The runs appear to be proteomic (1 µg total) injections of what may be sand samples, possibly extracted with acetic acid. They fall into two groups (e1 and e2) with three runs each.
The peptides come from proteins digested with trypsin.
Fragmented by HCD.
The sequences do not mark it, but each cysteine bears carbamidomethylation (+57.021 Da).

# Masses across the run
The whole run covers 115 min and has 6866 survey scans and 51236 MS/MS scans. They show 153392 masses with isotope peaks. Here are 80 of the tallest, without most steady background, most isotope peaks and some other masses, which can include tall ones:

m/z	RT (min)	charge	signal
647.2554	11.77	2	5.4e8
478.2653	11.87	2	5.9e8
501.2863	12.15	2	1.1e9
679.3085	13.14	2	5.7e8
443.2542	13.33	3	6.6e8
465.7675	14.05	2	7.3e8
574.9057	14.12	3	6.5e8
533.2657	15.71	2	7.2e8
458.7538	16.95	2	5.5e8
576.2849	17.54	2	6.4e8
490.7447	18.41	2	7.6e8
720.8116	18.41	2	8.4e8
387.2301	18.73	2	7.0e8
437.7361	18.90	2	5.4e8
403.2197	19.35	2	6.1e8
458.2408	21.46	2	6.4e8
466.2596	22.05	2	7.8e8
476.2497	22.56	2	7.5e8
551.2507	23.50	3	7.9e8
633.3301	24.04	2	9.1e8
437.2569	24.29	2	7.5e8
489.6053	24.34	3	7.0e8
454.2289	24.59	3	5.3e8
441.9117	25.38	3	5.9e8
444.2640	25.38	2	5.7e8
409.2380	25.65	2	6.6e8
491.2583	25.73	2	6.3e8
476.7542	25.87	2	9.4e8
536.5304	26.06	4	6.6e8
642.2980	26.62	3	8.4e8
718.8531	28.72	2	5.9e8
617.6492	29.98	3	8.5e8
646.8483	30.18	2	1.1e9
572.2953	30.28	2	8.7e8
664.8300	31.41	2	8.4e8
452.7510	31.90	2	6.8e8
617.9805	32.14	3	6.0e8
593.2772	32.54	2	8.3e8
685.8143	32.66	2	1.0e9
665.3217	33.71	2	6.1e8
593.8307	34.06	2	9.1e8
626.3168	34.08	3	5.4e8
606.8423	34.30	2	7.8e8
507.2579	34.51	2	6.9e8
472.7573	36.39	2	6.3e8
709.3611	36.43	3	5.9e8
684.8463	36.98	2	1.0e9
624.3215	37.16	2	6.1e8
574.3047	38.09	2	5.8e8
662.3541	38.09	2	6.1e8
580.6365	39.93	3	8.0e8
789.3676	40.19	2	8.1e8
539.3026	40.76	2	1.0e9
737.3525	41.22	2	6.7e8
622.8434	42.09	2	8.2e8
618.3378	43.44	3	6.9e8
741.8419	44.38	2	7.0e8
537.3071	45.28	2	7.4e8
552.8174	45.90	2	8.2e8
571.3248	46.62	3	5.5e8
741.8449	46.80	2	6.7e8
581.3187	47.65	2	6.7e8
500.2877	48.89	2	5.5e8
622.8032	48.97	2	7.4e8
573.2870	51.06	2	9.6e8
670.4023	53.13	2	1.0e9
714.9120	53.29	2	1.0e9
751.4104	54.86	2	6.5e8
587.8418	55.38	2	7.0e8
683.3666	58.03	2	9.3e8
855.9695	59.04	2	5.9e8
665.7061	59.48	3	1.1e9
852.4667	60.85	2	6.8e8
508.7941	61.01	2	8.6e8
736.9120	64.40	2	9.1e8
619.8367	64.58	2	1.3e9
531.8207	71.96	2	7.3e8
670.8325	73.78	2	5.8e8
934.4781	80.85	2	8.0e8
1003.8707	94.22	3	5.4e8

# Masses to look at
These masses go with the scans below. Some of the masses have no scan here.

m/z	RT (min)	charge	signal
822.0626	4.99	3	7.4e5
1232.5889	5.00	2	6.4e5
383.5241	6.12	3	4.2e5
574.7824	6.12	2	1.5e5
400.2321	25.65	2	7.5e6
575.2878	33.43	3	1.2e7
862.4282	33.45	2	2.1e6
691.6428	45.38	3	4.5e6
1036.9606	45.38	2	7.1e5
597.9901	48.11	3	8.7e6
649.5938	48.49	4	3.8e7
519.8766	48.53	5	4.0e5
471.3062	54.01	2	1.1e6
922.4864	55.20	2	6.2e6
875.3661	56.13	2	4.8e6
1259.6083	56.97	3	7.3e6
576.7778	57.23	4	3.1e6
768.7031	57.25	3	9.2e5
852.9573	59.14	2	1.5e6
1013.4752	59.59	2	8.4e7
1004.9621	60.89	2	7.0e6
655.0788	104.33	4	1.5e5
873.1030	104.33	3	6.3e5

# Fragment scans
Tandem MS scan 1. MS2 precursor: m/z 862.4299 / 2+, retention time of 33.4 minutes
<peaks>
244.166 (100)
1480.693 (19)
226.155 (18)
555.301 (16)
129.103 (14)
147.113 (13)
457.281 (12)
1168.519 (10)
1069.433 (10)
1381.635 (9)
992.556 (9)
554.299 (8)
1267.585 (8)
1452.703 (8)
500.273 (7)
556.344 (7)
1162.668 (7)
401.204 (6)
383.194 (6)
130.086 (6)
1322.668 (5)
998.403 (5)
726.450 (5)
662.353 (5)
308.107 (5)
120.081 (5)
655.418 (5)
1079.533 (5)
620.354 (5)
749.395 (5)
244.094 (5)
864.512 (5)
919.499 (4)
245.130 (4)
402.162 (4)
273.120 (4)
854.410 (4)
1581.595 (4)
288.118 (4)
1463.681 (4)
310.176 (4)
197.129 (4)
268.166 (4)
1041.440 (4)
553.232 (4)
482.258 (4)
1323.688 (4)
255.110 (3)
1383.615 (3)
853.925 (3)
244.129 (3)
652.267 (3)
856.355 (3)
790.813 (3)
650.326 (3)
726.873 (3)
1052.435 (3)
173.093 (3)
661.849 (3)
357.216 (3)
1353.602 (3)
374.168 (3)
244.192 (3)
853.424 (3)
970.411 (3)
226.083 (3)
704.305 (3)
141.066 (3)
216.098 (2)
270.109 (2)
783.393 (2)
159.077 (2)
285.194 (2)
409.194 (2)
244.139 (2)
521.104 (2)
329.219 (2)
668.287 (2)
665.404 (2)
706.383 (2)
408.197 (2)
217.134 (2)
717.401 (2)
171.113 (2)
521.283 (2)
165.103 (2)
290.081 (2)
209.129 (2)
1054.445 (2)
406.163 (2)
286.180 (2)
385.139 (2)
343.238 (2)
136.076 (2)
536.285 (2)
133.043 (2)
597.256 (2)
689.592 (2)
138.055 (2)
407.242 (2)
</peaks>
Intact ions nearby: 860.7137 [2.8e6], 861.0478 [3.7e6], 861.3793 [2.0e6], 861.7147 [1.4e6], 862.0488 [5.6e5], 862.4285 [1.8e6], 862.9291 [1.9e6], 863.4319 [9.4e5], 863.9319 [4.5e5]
Proposed peptide: GTNECGIEHAVVGGVPK
Confidence: 99%
Fragment ions: 129.103 y1-H2O; 130.086 y1-NH3; 133.043 C(cam) immonium; 141.066 b2-H2O; 147.113 y1; 159.077 b2; 171.113 int(GI); 197.129 int(VP); 216.098 int(TN); 226.083 int(NE-H2O); 226.155 y2-H2O; 244.094 int(NE); 244.166 y2; 255.110 b3-H2O; 273.120 b3; 290.081 int(EC); 343.238 y3; 374.168 a4; 385.139 b4-NH3; 402.162 b4; 407.242 int(HAVV); 457.281 y5; 556.344 y6; 655.418 y7; 661.849 y13^2; 726.450 y8; 783.393 y15^2; 853.424 p-H2O^2; 853.925 p-NH3^2; 970.411 a9; 992.556 y10; 998.403 b9; 1041.440 a10; 1069.433 b10; 1162.668 y12; 1168.519 b11; 1267.585 b12; 1322.668 y13; 1381.635 b14; 1452.703 a15; 1463.681 b15-NH3; 1480.693 b15

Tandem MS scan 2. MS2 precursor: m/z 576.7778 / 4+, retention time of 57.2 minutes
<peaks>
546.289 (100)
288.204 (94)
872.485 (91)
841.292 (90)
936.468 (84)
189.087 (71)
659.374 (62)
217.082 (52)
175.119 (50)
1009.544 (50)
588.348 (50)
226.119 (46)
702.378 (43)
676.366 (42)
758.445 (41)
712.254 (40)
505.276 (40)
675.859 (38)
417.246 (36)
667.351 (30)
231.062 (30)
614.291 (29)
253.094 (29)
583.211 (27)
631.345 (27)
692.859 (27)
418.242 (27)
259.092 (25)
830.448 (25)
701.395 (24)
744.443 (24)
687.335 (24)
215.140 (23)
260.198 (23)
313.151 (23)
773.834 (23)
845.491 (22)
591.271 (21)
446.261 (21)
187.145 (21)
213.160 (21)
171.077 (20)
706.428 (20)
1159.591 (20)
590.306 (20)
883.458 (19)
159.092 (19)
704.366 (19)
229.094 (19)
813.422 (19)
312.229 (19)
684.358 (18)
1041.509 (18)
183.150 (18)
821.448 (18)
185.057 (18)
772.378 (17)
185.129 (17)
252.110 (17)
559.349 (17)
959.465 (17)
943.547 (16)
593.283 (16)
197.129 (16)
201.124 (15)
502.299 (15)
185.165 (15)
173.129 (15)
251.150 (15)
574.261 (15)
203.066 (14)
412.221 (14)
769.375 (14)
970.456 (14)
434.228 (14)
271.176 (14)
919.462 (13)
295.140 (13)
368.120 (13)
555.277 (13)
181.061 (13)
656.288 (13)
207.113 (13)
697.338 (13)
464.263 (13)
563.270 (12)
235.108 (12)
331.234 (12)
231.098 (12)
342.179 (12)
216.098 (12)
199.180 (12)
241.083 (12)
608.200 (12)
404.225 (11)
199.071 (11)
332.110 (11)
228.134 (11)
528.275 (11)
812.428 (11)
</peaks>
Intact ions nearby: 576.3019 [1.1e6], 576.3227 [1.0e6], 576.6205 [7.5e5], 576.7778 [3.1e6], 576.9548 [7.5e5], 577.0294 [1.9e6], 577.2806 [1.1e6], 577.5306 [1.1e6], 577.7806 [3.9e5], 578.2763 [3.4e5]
Proposed peptide: SQDHDEEINNLHNVIEELR
Confidence: 99%
Fragment ions: 175.119 y1; 199.071 b2-NH3; 216.098 b2; 271.176 y2-NH3; 288.204 y2; 342.179 int(INN); 368.120 int(DHD); 417.246 y3; 464.263 int(LHNV); 505.276 y8^2; 528.275 y4-H2O; 546.289 y4; 583.211 b5; 659.374 y5; 667.351 y11-NH3^2; 675.859 y11^2; 676.366 y11^2+i; 712.254 b6; 758.445 y6; 773.834 b13^2; 841.292 b7; 872.485 y7; 1009.544 y8

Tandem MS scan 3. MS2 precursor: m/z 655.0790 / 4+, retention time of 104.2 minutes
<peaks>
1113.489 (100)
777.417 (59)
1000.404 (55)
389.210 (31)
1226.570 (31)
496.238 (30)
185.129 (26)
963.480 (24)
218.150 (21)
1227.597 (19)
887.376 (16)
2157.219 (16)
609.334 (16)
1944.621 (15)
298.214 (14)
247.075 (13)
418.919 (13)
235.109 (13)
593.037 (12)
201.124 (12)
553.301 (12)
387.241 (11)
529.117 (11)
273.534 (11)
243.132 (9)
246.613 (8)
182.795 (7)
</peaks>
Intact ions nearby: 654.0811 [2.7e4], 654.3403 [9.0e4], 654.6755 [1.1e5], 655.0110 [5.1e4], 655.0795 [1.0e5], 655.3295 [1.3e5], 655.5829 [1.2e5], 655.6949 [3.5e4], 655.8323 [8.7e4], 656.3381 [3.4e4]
Proposed peptide: GELHGDFEDLILALMDAPAIYDAK
Confidence: 90%
Fragment ions: 185.129 int(LA); 201.124 y2-NH3; 218.150 y2; 247.075 int(MD); 298.214 int(ILA); 389.210 y7^2; 496.238 y4; 777.417 y7; 963.480 y9; 1000.404 b9; 1113.489 b10; 1226.570 b11

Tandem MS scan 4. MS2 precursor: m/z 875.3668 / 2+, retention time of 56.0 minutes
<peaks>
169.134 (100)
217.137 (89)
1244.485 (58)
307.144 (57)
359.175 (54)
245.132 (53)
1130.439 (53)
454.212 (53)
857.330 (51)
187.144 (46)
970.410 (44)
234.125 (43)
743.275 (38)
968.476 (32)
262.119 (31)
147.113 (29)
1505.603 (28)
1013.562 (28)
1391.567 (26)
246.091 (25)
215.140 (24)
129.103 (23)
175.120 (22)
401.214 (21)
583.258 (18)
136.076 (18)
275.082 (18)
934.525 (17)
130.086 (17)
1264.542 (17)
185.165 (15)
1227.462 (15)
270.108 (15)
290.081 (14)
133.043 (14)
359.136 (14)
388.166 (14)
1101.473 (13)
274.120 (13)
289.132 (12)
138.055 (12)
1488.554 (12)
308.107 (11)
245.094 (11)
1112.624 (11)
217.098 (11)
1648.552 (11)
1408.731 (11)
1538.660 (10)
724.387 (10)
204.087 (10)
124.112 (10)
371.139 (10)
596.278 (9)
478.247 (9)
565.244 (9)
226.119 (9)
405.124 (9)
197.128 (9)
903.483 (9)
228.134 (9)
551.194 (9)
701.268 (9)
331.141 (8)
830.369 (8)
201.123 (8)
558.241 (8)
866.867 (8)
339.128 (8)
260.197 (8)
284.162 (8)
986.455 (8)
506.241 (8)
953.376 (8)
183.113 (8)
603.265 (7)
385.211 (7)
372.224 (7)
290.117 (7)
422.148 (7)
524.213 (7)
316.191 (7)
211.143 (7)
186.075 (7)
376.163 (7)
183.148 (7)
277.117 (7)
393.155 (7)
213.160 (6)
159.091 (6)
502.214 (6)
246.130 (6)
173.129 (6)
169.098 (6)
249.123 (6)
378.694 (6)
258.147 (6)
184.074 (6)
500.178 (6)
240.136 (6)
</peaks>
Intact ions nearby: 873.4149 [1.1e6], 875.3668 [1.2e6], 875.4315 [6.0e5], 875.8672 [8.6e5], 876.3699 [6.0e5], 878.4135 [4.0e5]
Proposed peptide: LMNFNCLNCEFCK
Confidence: 99%
Fragment ions: 129.103 y1-H2O; 130.086 y1-NH3; 133.043 C(cam) immonium; 147.113 y1; 217.137 a2; 228.134 int(LN); 234.125 int(NF-CO); 245.132 b2; 246.091 int(MN); 249.123 int(EF-CO); 262.119 int(NF); 274.120 int(CL); 275.082 int(NC); 277.117 int(EF); 289.132 y2-H2O; 290.081 int(CE); 290.117 y2-NH3; 307.144 y2; 308.107 int(FC); 359.175 b3; 376.163 int(NFN); 388.166 int(NCL); 422.148 int(FNC); 454.212 y3; 478.247 a4; 506.241 b4; 551.194 int(NCEF); 565.244 y4-H2O; 583.258 y4; 603.265 b5-NH3; 743.275 y5; 857.330 y6; 866.867 p-NH3^2; 953.376 y7-NH3; 970.410 y7; 1130.439 y8; 1227.462 y9-NH3; 1244.485 y9; 1391.567 y10; 1488.554 y11-NH3; 1505.603 y11

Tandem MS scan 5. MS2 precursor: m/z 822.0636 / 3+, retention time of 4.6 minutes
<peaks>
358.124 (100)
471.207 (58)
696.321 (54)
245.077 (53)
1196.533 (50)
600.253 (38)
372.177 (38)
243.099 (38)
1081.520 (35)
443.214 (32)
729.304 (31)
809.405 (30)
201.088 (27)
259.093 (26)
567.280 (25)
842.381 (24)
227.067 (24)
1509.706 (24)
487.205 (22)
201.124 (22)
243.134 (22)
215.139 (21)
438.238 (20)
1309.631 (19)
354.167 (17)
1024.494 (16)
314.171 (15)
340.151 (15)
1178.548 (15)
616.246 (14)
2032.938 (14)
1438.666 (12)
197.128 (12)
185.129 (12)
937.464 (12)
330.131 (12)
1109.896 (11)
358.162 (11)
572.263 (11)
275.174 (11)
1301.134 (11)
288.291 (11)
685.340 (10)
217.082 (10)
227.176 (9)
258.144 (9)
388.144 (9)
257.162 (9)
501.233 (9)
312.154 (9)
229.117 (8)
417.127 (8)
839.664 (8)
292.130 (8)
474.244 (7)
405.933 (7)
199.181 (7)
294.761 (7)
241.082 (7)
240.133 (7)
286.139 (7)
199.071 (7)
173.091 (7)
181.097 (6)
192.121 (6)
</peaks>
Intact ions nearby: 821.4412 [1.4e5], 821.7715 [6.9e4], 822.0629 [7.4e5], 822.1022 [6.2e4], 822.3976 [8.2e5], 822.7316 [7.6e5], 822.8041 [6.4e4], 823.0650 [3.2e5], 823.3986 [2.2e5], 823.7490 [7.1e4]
Proposed peptide: [Acetyl]-AEDIEEILAEIDGSQIEEYQK
Confidence: 99%
Fragment ions: 173.091 int(AE-CO); 185.129 int(LA); 199.181 int(IL-CO); 201.088 int(AE); 201.124 int(DI-CO); 215.139 int(IE-CO); 217.082 int(ED-CO); 227.067 int(ED-H2O); 227.176 int(IL); 229.117 int(DI); 241.082 int(EE-H2O); 243.099 b2; 243.134 int(IE); 245.077 int(ED); 257.162 y2-H2O; 258.144 y2-NH3; 259.093 int(EE); 275.174 y2; 286.139 int(IDG); 292.130 int(YQ); 314.171 int(LAE); 330.131 a3; 340.151 y5-NH3^2; 354.167 int(IEE-H2O); 358.124 b3; 358.162 int(EDI); 372.177 int(IEE); 438.238 y3; 443.214 a4; 471.207 b4; 487.205 int(EDIE); 567.280 y4; 600.253 b5; 696.321 y5; 729.304 b6; 809.405 y6; 842.381 b7; 937.464 y7; 1024.494 y8; 1081.520 y9; 1178.548 y10-H2O; 1196.533 y10; 1309.631 y11; 1438.666 y12; 1509.706 y13

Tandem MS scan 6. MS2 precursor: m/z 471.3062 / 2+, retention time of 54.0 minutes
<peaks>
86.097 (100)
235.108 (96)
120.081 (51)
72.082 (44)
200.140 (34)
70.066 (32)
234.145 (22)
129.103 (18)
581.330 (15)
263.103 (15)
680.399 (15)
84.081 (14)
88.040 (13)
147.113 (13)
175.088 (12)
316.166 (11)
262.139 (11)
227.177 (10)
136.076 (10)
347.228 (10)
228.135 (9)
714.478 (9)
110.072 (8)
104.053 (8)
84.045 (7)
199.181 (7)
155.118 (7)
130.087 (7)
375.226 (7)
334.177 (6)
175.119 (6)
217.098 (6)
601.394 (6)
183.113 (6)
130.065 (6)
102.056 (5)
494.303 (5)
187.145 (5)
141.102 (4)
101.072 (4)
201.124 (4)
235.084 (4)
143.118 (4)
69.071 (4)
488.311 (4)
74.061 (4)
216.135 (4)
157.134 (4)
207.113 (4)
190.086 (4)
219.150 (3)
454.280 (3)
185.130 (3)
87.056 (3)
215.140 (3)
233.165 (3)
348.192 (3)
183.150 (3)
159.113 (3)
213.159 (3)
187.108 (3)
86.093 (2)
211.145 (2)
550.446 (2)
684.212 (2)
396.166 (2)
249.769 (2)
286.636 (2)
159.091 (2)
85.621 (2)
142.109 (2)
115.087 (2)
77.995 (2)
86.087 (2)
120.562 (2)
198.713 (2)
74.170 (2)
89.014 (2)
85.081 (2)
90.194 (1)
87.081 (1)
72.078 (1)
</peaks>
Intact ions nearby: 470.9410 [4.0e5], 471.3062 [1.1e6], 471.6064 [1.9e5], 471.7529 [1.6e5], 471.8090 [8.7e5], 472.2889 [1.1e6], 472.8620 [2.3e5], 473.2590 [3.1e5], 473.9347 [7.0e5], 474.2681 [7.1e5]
Proposed peptide: NIILLLDK
Confidence: 99%
Fragment ions: 84.081 K-NH3 immonium; 86.097 L/I immonium; 87.056 a1; 88.040 D immonium; 129.103 y1-H2O; 130.087 y1-NH3; 147.113 y1; 200.140 a2; 228.135 b2; 262.139 y2; 375.226 y3; 488.311 y4; 601.394 y5; 714.478 y6

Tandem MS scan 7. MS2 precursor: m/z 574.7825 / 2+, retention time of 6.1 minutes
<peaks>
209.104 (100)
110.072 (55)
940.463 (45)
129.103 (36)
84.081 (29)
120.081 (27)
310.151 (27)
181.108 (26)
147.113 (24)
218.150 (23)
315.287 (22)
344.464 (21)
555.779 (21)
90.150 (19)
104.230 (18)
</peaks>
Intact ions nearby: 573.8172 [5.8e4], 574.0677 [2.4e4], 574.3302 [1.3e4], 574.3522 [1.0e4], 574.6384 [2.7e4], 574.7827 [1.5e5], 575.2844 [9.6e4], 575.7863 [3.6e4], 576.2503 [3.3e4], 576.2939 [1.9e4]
Proposed peptide: AHTHAEHFAK
Confidence: 90%
Fragment ions: 84.081 K-NH3 immonium; 110.072 H immonium; 120.081 F immonium; 129.103 y1-H2O; 147.113 y1; 181.108 a2; 209.104 b2; 218.150 y2; 310.151 b3; 940.463 y8

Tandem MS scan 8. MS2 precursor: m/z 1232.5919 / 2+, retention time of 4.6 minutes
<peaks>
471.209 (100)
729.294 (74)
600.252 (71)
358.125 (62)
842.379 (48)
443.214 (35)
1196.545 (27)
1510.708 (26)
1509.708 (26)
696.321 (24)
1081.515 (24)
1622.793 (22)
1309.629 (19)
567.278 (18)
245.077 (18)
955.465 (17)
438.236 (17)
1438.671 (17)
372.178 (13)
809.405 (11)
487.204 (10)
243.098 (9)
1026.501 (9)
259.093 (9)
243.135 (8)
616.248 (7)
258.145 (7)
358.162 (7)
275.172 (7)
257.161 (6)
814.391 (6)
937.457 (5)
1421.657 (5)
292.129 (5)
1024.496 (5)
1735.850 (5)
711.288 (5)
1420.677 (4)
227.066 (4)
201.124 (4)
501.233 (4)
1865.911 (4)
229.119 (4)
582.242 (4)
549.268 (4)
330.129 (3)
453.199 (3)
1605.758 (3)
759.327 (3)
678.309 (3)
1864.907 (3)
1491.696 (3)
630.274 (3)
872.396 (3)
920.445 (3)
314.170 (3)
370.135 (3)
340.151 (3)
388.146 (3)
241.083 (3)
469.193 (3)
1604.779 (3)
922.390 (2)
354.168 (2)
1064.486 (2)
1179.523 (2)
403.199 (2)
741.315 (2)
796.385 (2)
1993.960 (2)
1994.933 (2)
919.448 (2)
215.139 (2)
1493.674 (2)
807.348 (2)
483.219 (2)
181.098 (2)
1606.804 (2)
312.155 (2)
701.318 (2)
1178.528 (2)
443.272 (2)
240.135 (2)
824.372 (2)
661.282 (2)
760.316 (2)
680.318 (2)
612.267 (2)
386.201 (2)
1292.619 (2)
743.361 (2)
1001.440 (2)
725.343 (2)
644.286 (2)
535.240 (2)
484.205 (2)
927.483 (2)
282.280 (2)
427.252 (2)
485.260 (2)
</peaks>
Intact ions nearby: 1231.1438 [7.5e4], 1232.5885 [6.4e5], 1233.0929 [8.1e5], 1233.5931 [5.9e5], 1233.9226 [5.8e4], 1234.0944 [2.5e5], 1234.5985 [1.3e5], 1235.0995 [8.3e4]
The same neutral mass as scan 5, in a different charge state and at about the same time. Shared peaks include scan 5's y6, y7, y8, y9, y10, y11, y12 and y13.
Proposed peptide: [Acetyl]-AEDIEEILAEIDGSQIEEYQK
Confidence: 99%
Fragment ions: 201.124 int(DI-CO); 215.139 int(IE-CO); 227.066 int(ED-H2O); 229.119 int(DI); 241.083 int(EE-H2O); 243.098 b2; 243.135 int(IE); 245.077 int(ED); 257.161 y2-H2O; 258.145 y2-NH3; 259.093 int(EE); 275.172 y2; 292.129 int(YQ); 314.170 int(LAE); 330.129 a3; 340.151 int(EDI-H2O); 354.168 int(IEE-H2O); 358.125 b3; 358.162 int(EDI); 372.178 int(IEE); 386.201 int(GSQI); 388.146 int(DGSQ); 427.252 int(EILA); 438.236 y3; 443.214 a4; 453.199 b4-H2O; 471.209 b4; 485.260 int(IEEI); 487.204 int(EDIE); 535.240 int(IEEY); 549.268 y4-H2O; 567.278 y4; 582.242 b5-H2O; 600.252 b5; 678.309 y5-H2O; 696.321 y5; 711.288 b6-H2O; 729.294 b6; 809.405 y6; 824.372 b7-H2O; 842.379 b7; 919.448 y7-H2O; 920.445 y7-NH3; 937.457 y7; 955.465 b8; 1024.496 y8; 1026.501 b9; 1064.486 y9-NH3; 1081.515 y9; 1178.528 y10-H2O; 1179.523 y10-NH3; 1196.545 y10; 1309.629 y11; 1421.657 y12-NH3; 1438.671 y12; 1491.696 y13-H2O; 1509.708 y13; 1510.708 y13+i; 1604.779 y14-H2O; 1605.758 y14-NH3; 1622.793 y14; 1864.907 y16; 1865.911 y16+i; 1993.960 y17

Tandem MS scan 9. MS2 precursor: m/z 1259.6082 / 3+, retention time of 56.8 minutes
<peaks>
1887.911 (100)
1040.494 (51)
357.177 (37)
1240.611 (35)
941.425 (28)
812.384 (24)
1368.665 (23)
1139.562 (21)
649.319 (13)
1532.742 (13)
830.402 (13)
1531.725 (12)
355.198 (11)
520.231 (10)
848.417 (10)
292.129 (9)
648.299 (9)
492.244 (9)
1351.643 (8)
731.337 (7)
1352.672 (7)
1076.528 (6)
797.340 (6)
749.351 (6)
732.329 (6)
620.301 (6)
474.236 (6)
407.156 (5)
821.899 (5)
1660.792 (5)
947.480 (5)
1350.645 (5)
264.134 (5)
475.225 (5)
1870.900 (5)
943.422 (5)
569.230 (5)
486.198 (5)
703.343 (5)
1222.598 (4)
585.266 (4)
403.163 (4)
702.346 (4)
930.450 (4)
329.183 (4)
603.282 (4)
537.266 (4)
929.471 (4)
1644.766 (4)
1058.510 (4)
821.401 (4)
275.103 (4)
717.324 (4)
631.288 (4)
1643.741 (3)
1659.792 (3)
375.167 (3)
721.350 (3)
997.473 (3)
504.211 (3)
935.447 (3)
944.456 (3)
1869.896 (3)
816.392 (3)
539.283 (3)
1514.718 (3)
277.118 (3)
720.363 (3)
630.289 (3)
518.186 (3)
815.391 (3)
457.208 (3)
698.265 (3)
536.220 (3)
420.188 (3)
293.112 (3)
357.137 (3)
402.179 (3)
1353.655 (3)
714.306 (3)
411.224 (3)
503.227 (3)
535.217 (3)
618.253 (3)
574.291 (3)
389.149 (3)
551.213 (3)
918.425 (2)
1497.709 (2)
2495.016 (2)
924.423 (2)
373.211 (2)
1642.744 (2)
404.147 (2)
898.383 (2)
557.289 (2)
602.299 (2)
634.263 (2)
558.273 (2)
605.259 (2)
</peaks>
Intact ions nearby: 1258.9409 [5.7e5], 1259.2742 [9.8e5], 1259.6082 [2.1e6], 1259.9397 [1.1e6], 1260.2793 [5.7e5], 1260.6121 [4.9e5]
Proposed peptide: not identified

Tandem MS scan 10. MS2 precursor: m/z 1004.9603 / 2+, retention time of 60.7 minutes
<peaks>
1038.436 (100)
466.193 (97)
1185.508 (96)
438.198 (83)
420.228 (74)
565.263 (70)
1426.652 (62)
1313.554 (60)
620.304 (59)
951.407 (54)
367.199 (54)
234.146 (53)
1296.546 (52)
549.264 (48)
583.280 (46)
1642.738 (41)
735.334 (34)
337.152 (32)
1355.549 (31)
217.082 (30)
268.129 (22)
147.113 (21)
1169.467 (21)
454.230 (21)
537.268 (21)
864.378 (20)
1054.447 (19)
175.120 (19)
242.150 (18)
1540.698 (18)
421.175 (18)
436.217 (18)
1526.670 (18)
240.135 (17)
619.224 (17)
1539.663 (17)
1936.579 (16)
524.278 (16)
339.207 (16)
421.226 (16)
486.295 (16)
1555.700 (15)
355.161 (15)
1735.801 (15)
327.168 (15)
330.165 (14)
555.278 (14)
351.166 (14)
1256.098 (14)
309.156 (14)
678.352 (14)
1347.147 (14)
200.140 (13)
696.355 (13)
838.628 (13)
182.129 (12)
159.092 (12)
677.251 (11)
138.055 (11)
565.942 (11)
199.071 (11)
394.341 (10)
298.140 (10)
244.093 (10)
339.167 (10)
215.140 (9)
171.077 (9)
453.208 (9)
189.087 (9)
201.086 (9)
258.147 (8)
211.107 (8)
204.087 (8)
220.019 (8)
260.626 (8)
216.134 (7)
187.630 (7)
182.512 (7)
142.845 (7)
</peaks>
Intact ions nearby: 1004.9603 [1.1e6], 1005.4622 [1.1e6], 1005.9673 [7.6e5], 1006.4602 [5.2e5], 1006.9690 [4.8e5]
Proposed peptide: N[Ammonia-loss]GLVSEIQFSSEDAEWSK
Confidence: 70%
Fragment ions: 147.113 y1; 159.092 W immonium; 189.087 int(SE-CO); 199.071 int(SE-H2O); 201.086 int(AE); 216.134 y2-H2O; 217.082 int(SE); 234.146 y2; 240.135 a3; 242.150 int(IQ); 268.129 b3; 330.165 int(SEI); 339.207 a4; 367.199 b4; 420.228 y3; 436.217 b5-H2O; 454.230 b5; 549.264 y4; 555.278 a6; 565.263 b6-H2O; 583.280 b6; 620.304 y5; 678.352 b7-H2O; 696.355 b7; 735.334 y6; 864.378 y7; 951.407 y8; 1038.436 y9; 1185.508 y10; 1296.546 y11-NH3; 1313.554 y11; 1426.652 y12; 1555.700 y13; 1642.738 y14

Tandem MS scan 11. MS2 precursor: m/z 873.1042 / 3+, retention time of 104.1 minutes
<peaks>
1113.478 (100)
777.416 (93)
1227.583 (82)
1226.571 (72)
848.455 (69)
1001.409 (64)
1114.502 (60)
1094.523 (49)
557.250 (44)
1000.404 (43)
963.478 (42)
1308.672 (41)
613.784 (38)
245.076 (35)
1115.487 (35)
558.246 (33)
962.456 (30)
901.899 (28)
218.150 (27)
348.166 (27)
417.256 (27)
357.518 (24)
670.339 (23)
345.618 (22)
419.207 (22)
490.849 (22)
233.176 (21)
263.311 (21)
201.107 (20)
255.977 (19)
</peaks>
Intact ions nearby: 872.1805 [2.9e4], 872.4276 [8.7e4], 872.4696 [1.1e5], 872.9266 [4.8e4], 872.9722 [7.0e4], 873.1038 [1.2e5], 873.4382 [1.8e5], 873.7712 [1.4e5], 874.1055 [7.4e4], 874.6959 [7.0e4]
Same neutral mass as scan 3, in a different charge state and at about the same time. Recurring here: that scan's b9, b10, b11, y2, y7 and y9.
Proposed peptide: GELHGDFEDLILALMDAPAIYDAK
Confidence: 90%
Fragment ions: 218.150 y2; 245.076 int(ED); 419.207 b4-H2O; 557.250 b10^2; 613.784 b11^2; 670.339 b12^2; 777.416 y7; 848.455 y8; 963.478 y9; 1000.404 b9; 1094.523 y10; 1113.478 b10; 1226.571 b11; 1227.583 b11+i

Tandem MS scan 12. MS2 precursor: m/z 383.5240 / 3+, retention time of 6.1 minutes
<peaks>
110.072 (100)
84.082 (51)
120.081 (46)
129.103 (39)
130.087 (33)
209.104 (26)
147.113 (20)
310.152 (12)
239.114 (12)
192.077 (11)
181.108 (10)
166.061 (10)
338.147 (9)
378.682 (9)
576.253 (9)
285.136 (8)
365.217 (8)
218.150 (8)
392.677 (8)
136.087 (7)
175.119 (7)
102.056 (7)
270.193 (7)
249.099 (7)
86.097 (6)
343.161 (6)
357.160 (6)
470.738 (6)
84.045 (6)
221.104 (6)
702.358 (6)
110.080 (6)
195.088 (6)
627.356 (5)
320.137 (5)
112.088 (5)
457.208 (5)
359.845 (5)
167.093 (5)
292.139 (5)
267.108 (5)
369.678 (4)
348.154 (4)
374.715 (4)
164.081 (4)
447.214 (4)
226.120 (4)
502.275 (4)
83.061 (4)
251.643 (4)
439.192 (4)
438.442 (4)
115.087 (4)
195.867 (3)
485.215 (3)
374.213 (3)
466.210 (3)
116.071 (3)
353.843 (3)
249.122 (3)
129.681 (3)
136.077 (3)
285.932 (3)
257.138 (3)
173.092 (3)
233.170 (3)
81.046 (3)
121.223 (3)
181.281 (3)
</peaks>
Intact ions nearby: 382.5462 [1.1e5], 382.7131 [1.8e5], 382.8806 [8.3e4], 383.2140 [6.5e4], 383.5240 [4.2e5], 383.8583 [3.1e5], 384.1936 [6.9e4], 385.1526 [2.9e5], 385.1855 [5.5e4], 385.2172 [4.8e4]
The same neutral mass as scan 7, at another charge and at about the same time. The peaks in common include that scan's b2, b3, y1 and y2.
Proposed peptide: AHTHAEHFAK
Confidence: 99%
Fragment ions: 84.045 E-H2O immonium; 84.082 K-NH3 immonium; 102.056 E immonium; 110.072 H immonium; 120.081 F immonium; 129.103 y1-H2O; 130.087 y1-NH3; 147.113 y1; 181.108 a2; 209.104 b2; 218.150 y2; 221.104 int(HT-H2O); 239.114 int(HT); 249.099 int(EH-H2O); 251.643 y4^2; 257.138 int(HF-CO); 267.108 int(EH); 285.136 int(HF); 292.139 b3-H2O; 310.152 b3; 320.137 int(HAE-H2O); 338.147 int(HAE); 359.845 y9^3; 365.217 y3; 392.677 b7^2; 439.192 int(THAE); 447.214 b4; 457.208 b8-H2O^2; 466.210 b8^2; 470.738 y8^2; 485.215 int(AEHF); 502.275 y4; 702.358 y6

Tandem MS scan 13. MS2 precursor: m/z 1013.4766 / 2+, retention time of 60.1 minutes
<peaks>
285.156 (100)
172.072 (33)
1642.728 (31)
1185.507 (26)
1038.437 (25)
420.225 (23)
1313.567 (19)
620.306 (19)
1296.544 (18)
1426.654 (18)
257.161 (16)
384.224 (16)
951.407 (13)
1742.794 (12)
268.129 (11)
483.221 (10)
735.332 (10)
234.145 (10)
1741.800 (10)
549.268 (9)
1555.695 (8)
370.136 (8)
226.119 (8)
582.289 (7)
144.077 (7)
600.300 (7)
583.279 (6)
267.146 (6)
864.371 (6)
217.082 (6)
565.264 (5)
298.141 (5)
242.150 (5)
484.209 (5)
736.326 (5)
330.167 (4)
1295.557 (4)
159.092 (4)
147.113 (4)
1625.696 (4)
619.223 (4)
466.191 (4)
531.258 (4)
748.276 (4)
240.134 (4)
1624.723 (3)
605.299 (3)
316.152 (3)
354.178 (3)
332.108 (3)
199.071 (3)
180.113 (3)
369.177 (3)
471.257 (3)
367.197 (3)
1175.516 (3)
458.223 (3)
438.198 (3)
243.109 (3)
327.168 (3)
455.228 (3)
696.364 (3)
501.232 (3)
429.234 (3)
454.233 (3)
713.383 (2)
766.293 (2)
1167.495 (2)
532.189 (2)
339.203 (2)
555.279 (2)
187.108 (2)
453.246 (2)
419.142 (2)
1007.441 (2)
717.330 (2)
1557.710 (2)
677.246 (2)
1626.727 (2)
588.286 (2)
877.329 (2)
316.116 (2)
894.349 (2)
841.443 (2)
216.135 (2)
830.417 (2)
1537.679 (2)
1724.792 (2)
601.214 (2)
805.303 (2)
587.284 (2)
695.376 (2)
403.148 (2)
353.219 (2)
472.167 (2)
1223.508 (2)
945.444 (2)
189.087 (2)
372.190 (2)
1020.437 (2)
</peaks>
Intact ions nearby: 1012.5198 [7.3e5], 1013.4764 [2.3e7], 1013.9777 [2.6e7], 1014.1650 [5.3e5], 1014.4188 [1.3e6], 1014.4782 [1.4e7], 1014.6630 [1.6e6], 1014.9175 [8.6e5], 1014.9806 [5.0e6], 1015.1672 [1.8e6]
Proposed peptide: NGLVSEIQFSSEDAEWSK
Confidence: 99%
Fragment ions: 144.077 a2; 147.113 y1; 159.092 W immonium; 172.072 b2; 187.108 int(VS); 189.087 int(SE-CO); 199.071 int(SE-H2O); 216.135 y2-H2O; 217.082 int(SE); 234.145 y2; 242.150 int(IQ); 257.161 a3; 267.146 b3-H2O; 268.129 b3-NH3; 285.156 b3; 298.141 int(VSE-H2O); 316.116 int(EDA); 316.152 int(VSE); 330.167 int(SEI); 332.108 int(SED); 367.197 b4-NH3; 384.224 b4; 403.148 int(SEDA); 419.142 int(SSED); 420.225 y3; 429.234 int(LVSE); 453.246 b5-H2O; 454.233 b5-NH3; 458.223 int(SEIQ); 471.257 b5; 531.258 y4-H2O; 549.268 y4; 582.289 b6-H2O; 583.279 b6-NH3; 600.300 b6; 620.306 y5; 695.376 b7-H2O; 696.364 b7-NH3; 713.383 b7; 735.332 y6; 841.443 b8; 864.371 y7; 951.407 y8; 1020.437 y9-H2O; 1038.437 y9; 1167.495 y10-H2O; 1185.507 y10; 1295.557 y11-H2O; 1296.544 y11-NH3; 1313.567 y11; 1426.654 y12; 1537.679 y13-H2O; 1555.695 y13; 1624.723 y14-H2O; 1625.696 y14-NH3; 1642.728 y14; 1741.800 y15; 1742.794 y15+i

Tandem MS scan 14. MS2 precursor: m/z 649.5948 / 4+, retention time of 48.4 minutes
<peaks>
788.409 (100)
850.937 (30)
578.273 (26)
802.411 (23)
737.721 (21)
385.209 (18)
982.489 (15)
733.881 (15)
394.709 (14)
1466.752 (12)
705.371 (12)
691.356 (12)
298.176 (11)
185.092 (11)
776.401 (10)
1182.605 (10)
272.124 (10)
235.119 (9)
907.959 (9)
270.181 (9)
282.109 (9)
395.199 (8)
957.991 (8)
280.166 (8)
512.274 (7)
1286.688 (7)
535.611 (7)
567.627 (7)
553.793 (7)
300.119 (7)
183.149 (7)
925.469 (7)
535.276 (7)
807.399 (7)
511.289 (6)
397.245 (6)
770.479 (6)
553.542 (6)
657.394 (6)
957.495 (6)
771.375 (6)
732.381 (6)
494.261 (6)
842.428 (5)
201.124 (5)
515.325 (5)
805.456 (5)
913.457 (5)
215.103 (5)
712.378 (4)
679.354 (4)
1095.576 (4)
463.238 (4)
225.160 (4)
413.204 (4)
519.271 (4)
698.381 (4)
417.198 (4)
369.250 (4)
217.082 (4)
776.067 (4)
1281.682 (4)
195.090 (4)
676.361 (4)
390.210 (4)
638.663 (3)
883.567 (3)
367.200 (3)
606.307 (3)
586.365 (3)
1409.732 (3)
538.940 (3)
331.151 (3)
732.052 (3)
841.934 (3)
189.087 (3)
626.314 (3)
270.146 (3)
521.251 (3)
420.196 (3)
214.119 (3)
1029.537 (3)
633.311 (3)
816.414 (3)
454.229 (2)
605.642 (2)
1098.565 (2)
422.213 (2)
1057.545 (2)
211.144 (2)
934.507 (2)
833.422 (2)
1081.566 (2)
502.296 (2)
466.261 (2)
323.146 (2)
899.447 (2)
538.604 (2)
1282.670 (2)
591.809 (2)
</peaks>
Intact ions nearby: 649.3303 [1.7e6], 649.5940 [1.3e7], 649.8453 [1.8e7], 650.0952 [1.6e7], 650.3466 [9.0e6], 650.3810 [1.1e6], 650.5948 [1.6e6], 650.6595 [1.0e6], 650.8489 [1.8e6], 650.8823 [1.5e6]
Proposed peptide: LGVDPSLVNPHGGAVSIGHPIGMSGAR
Confidence: 99%
Fragment ions: 183.149 int(PI-CO); 185.092 int(PS); 201.124 int(SL); 211.144 int(PI); 214.119 int(VN); 215.103 int(VD); 235.119 int(PH); 270.181 b3; 272.124 int(GVD); 280.166 int(PSL-H2O); 282.109 int(DPS-H2O); 298.176 int(PSL); 300.119 int(DPS); 323.146 int(HGGA); 367.200 b4-H2O; 385.209 b4; 390.210 y4; 394.709 y8^2; 397.245 int(PSLV); 413.204 int(DPSL); 454.229 y9-H2O^2; 463.238 y9^2; 511.289 int(PSLVN); 519.271 int(PHGGAV); 521.251 y5; 535.276 y17^3; 535.611 y17^3+i; 567.627 y18^3; 578.273 y6; 591.809 y12^2; 605.642 y19^3; 638.663 y20^3; 676.361 y21^3; 691.356 y7; 698.381 b15-H2O^2; 705.371 y15^2; 733.881 y16^2; 737.721 y23^3; 776.067 y24^3; 776.401 y24^3+i; 788.409 y8; 802.411 y17^2; 841.934 y18-H2O^2; 842.428 y18-NH3^2; 850.937 y18^2; 899.447 y19-NH3^2; 907.959 y19^2; 925.469 y9; 957.495 y20^2; 957.991 y20^2+i; 982.489 y10; 1029.537 b22-NH3^2; 1057.545 y22^2; 1095.576 y11; 1182.605 y12; 1281.682 y13; 1409.732 y15; 1466.752 y16

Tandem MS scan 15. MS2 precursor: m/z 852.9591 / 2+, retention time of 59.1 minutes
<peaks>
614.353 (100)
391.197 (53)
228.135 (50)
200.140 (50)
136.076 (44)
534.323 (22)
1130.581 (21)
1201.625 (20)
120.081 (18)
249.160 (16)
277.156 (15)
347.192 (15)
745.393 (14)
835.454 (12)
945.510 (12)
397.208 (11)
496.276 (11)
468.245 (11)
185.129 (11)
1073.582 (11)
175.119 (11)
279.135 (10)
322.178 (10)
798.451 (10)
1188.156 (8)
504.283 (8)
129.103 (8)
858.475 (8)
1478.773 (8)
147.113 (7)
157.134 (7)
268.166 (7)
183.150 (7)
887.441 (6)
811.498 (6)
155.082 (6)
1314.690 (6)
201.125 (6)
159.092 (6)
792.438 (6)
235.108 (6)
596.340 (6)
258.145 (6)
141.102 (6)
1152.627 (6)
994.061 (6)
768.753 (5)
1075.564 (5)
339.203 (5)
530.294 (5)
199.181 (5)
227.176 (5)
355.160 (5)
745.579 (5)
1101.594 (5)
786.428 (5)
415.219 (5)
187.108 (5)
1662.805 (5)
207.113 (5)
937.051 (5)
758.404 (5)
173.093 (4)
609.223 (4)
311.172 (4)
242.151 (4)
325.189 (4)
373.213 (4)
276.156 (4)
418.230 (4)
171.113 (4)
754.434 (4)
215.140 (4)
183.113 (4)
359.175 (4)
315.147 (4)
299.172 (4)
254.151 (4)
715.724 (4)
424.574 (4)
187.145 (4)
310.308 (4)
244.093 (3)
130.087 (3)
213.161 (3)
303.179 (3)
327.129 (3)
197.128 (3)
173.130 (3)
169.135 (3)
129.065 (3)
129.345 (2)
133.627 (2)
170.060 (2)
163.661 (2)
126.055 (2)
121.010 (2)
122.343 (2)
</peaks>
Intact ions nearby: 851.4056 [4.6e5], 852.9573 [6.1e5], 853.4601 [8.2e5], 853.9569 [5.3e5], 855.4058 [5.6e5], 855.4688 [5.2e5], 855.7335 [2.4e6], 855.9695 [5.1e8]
Proposed peptide: NIYLAGGASLMPGIAEK
Confidence: 99%
Fragment ions: 129.065 int(AG); 129.103 y1-H2O; 130.087 y1-NH3; 136.076 Y immonium; 147.113 y1; 155.082 int(PG); 157.134 int(LA-CO); 171.113 int(GI); 173.130 int(SL-CO); 183.113 int(SL-H2O); 185.129 int(LA); 200.140 a2; 201.125 int(SL); 228.135 b2; 242.151 int(LAG); 249.160 int(IY-CO); 258.145 y2-H2O; 268.166 int(PGI); 276.156 y2; 277.156 int(IY); 299.172 int(LAGG); 339.203 int(PGIA); 347.192 y3; 391.197 b3; 468.245 int(PGIAE); 504.283 b4; 596.340 y6-H2O; 614.353 y6; 745.393 y7; 858.475 y8; 945.510 y9; 1130.581 y12; 1201.625 y13

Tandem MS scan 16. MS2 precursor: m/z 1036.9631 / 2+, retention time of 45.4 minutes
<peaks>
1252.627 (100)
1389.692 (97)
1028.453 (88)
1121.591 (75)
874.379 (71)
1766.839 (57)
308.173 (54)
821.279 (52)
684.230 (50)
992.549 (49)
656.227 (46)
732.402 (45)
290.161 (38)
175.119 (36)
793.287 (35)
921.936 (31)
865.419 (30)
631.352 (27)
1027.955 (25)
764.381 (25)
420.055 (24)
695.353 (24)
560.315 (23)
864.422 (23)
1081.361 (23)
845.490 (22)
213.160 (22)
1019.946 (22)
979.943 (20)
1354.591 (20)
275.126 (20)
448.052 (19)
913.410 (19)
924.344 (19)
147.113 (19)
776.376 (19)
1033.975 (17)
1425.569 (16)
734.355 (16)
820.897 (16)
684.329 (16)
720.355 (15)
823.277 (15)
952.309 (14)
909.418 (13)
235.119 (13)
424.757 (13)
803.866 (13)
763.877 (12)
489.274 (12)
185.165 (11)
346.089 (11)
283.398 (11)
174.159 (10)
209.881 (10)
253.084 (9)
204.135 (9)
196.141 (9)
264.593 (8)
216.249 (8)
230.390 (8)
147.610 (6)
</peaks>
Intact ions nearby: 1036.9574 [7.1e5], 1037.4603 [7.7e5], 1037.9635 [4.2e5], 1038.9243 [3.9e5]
Proposed peptide: DDDSNHHMEFITAASNLR
Confidence: 99%
Fragment ions: 175.119 y1; 275.126 int(HH); 346.089 b3; 489.274 y4; 560.315 y5; 631.352 y6; 656.227 a6; 684.230 b6; 695.353 y12^2; 732.402 y7; 763.877 y13^2; 793.287 a7; 820.897 y14^2; 821.279 b7; 845.490 y8; 864.422 y15^2; 913.410 y16-NH3^2; 921.936 y16^2; 952.309 b8; 992.549 y9; 1027.955 p-H2O^2; 1028.453 p-NH3^2; 1081.361 b9; 1121.591 y10; 1252.627 y11; 1389.692 y12

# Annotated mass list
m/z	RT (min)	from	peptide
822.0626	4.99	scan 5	[Acetyl]-AEDIEEILAEIDGSQIEEYQK
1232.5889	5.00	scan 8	[Acetyl]-AEDIEEILAEIDGSQIEEYQK
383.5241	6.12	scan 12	AHTHAEHFAK
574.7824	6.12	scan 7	AHTHAEHFAK
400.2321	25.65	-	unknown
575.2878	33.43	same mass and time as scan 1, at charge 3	GTNECGIEHAVVGGVPK
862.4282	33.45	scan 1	GTNECGIEHAVVGGVPK
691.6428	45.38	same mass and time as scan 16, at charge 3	DDDSNHHMEFITAASNLR
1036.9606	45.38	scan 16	DDDSNHHMEFITAASNLR
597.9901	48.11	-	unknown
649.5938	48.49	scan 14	LGVDPSLVNPHGGAVSIGHPIGMSGAR
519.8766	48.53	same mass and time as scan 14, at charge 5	LGVDPSLVNPHGGAVSIGHPIGMSGAR
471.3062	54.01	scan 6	NIILLLDK
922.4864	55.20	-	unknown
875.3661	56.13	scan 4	LMNFNCLNCEFCK
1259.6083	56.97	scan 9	unknown
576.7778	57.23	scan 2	SQDHDEEINNLHNVIEELR
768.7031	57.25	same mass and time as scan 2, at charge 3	SQDHDEEINNLHNVIEELR
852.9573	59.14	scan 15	NIYLAGGASLMPGIAEK
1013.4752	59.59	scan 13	NGLVSEIQFSSEDAEWSK
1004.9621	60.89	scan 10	N[Ammonia-loss]GLVSEIQFSSEDAEWSK (uncertain)
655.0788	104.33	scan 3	GELHGDFEDLILALMDAPAIYDAK
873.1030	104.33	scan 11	GELHGDFEDLILALMDAPAIYDAK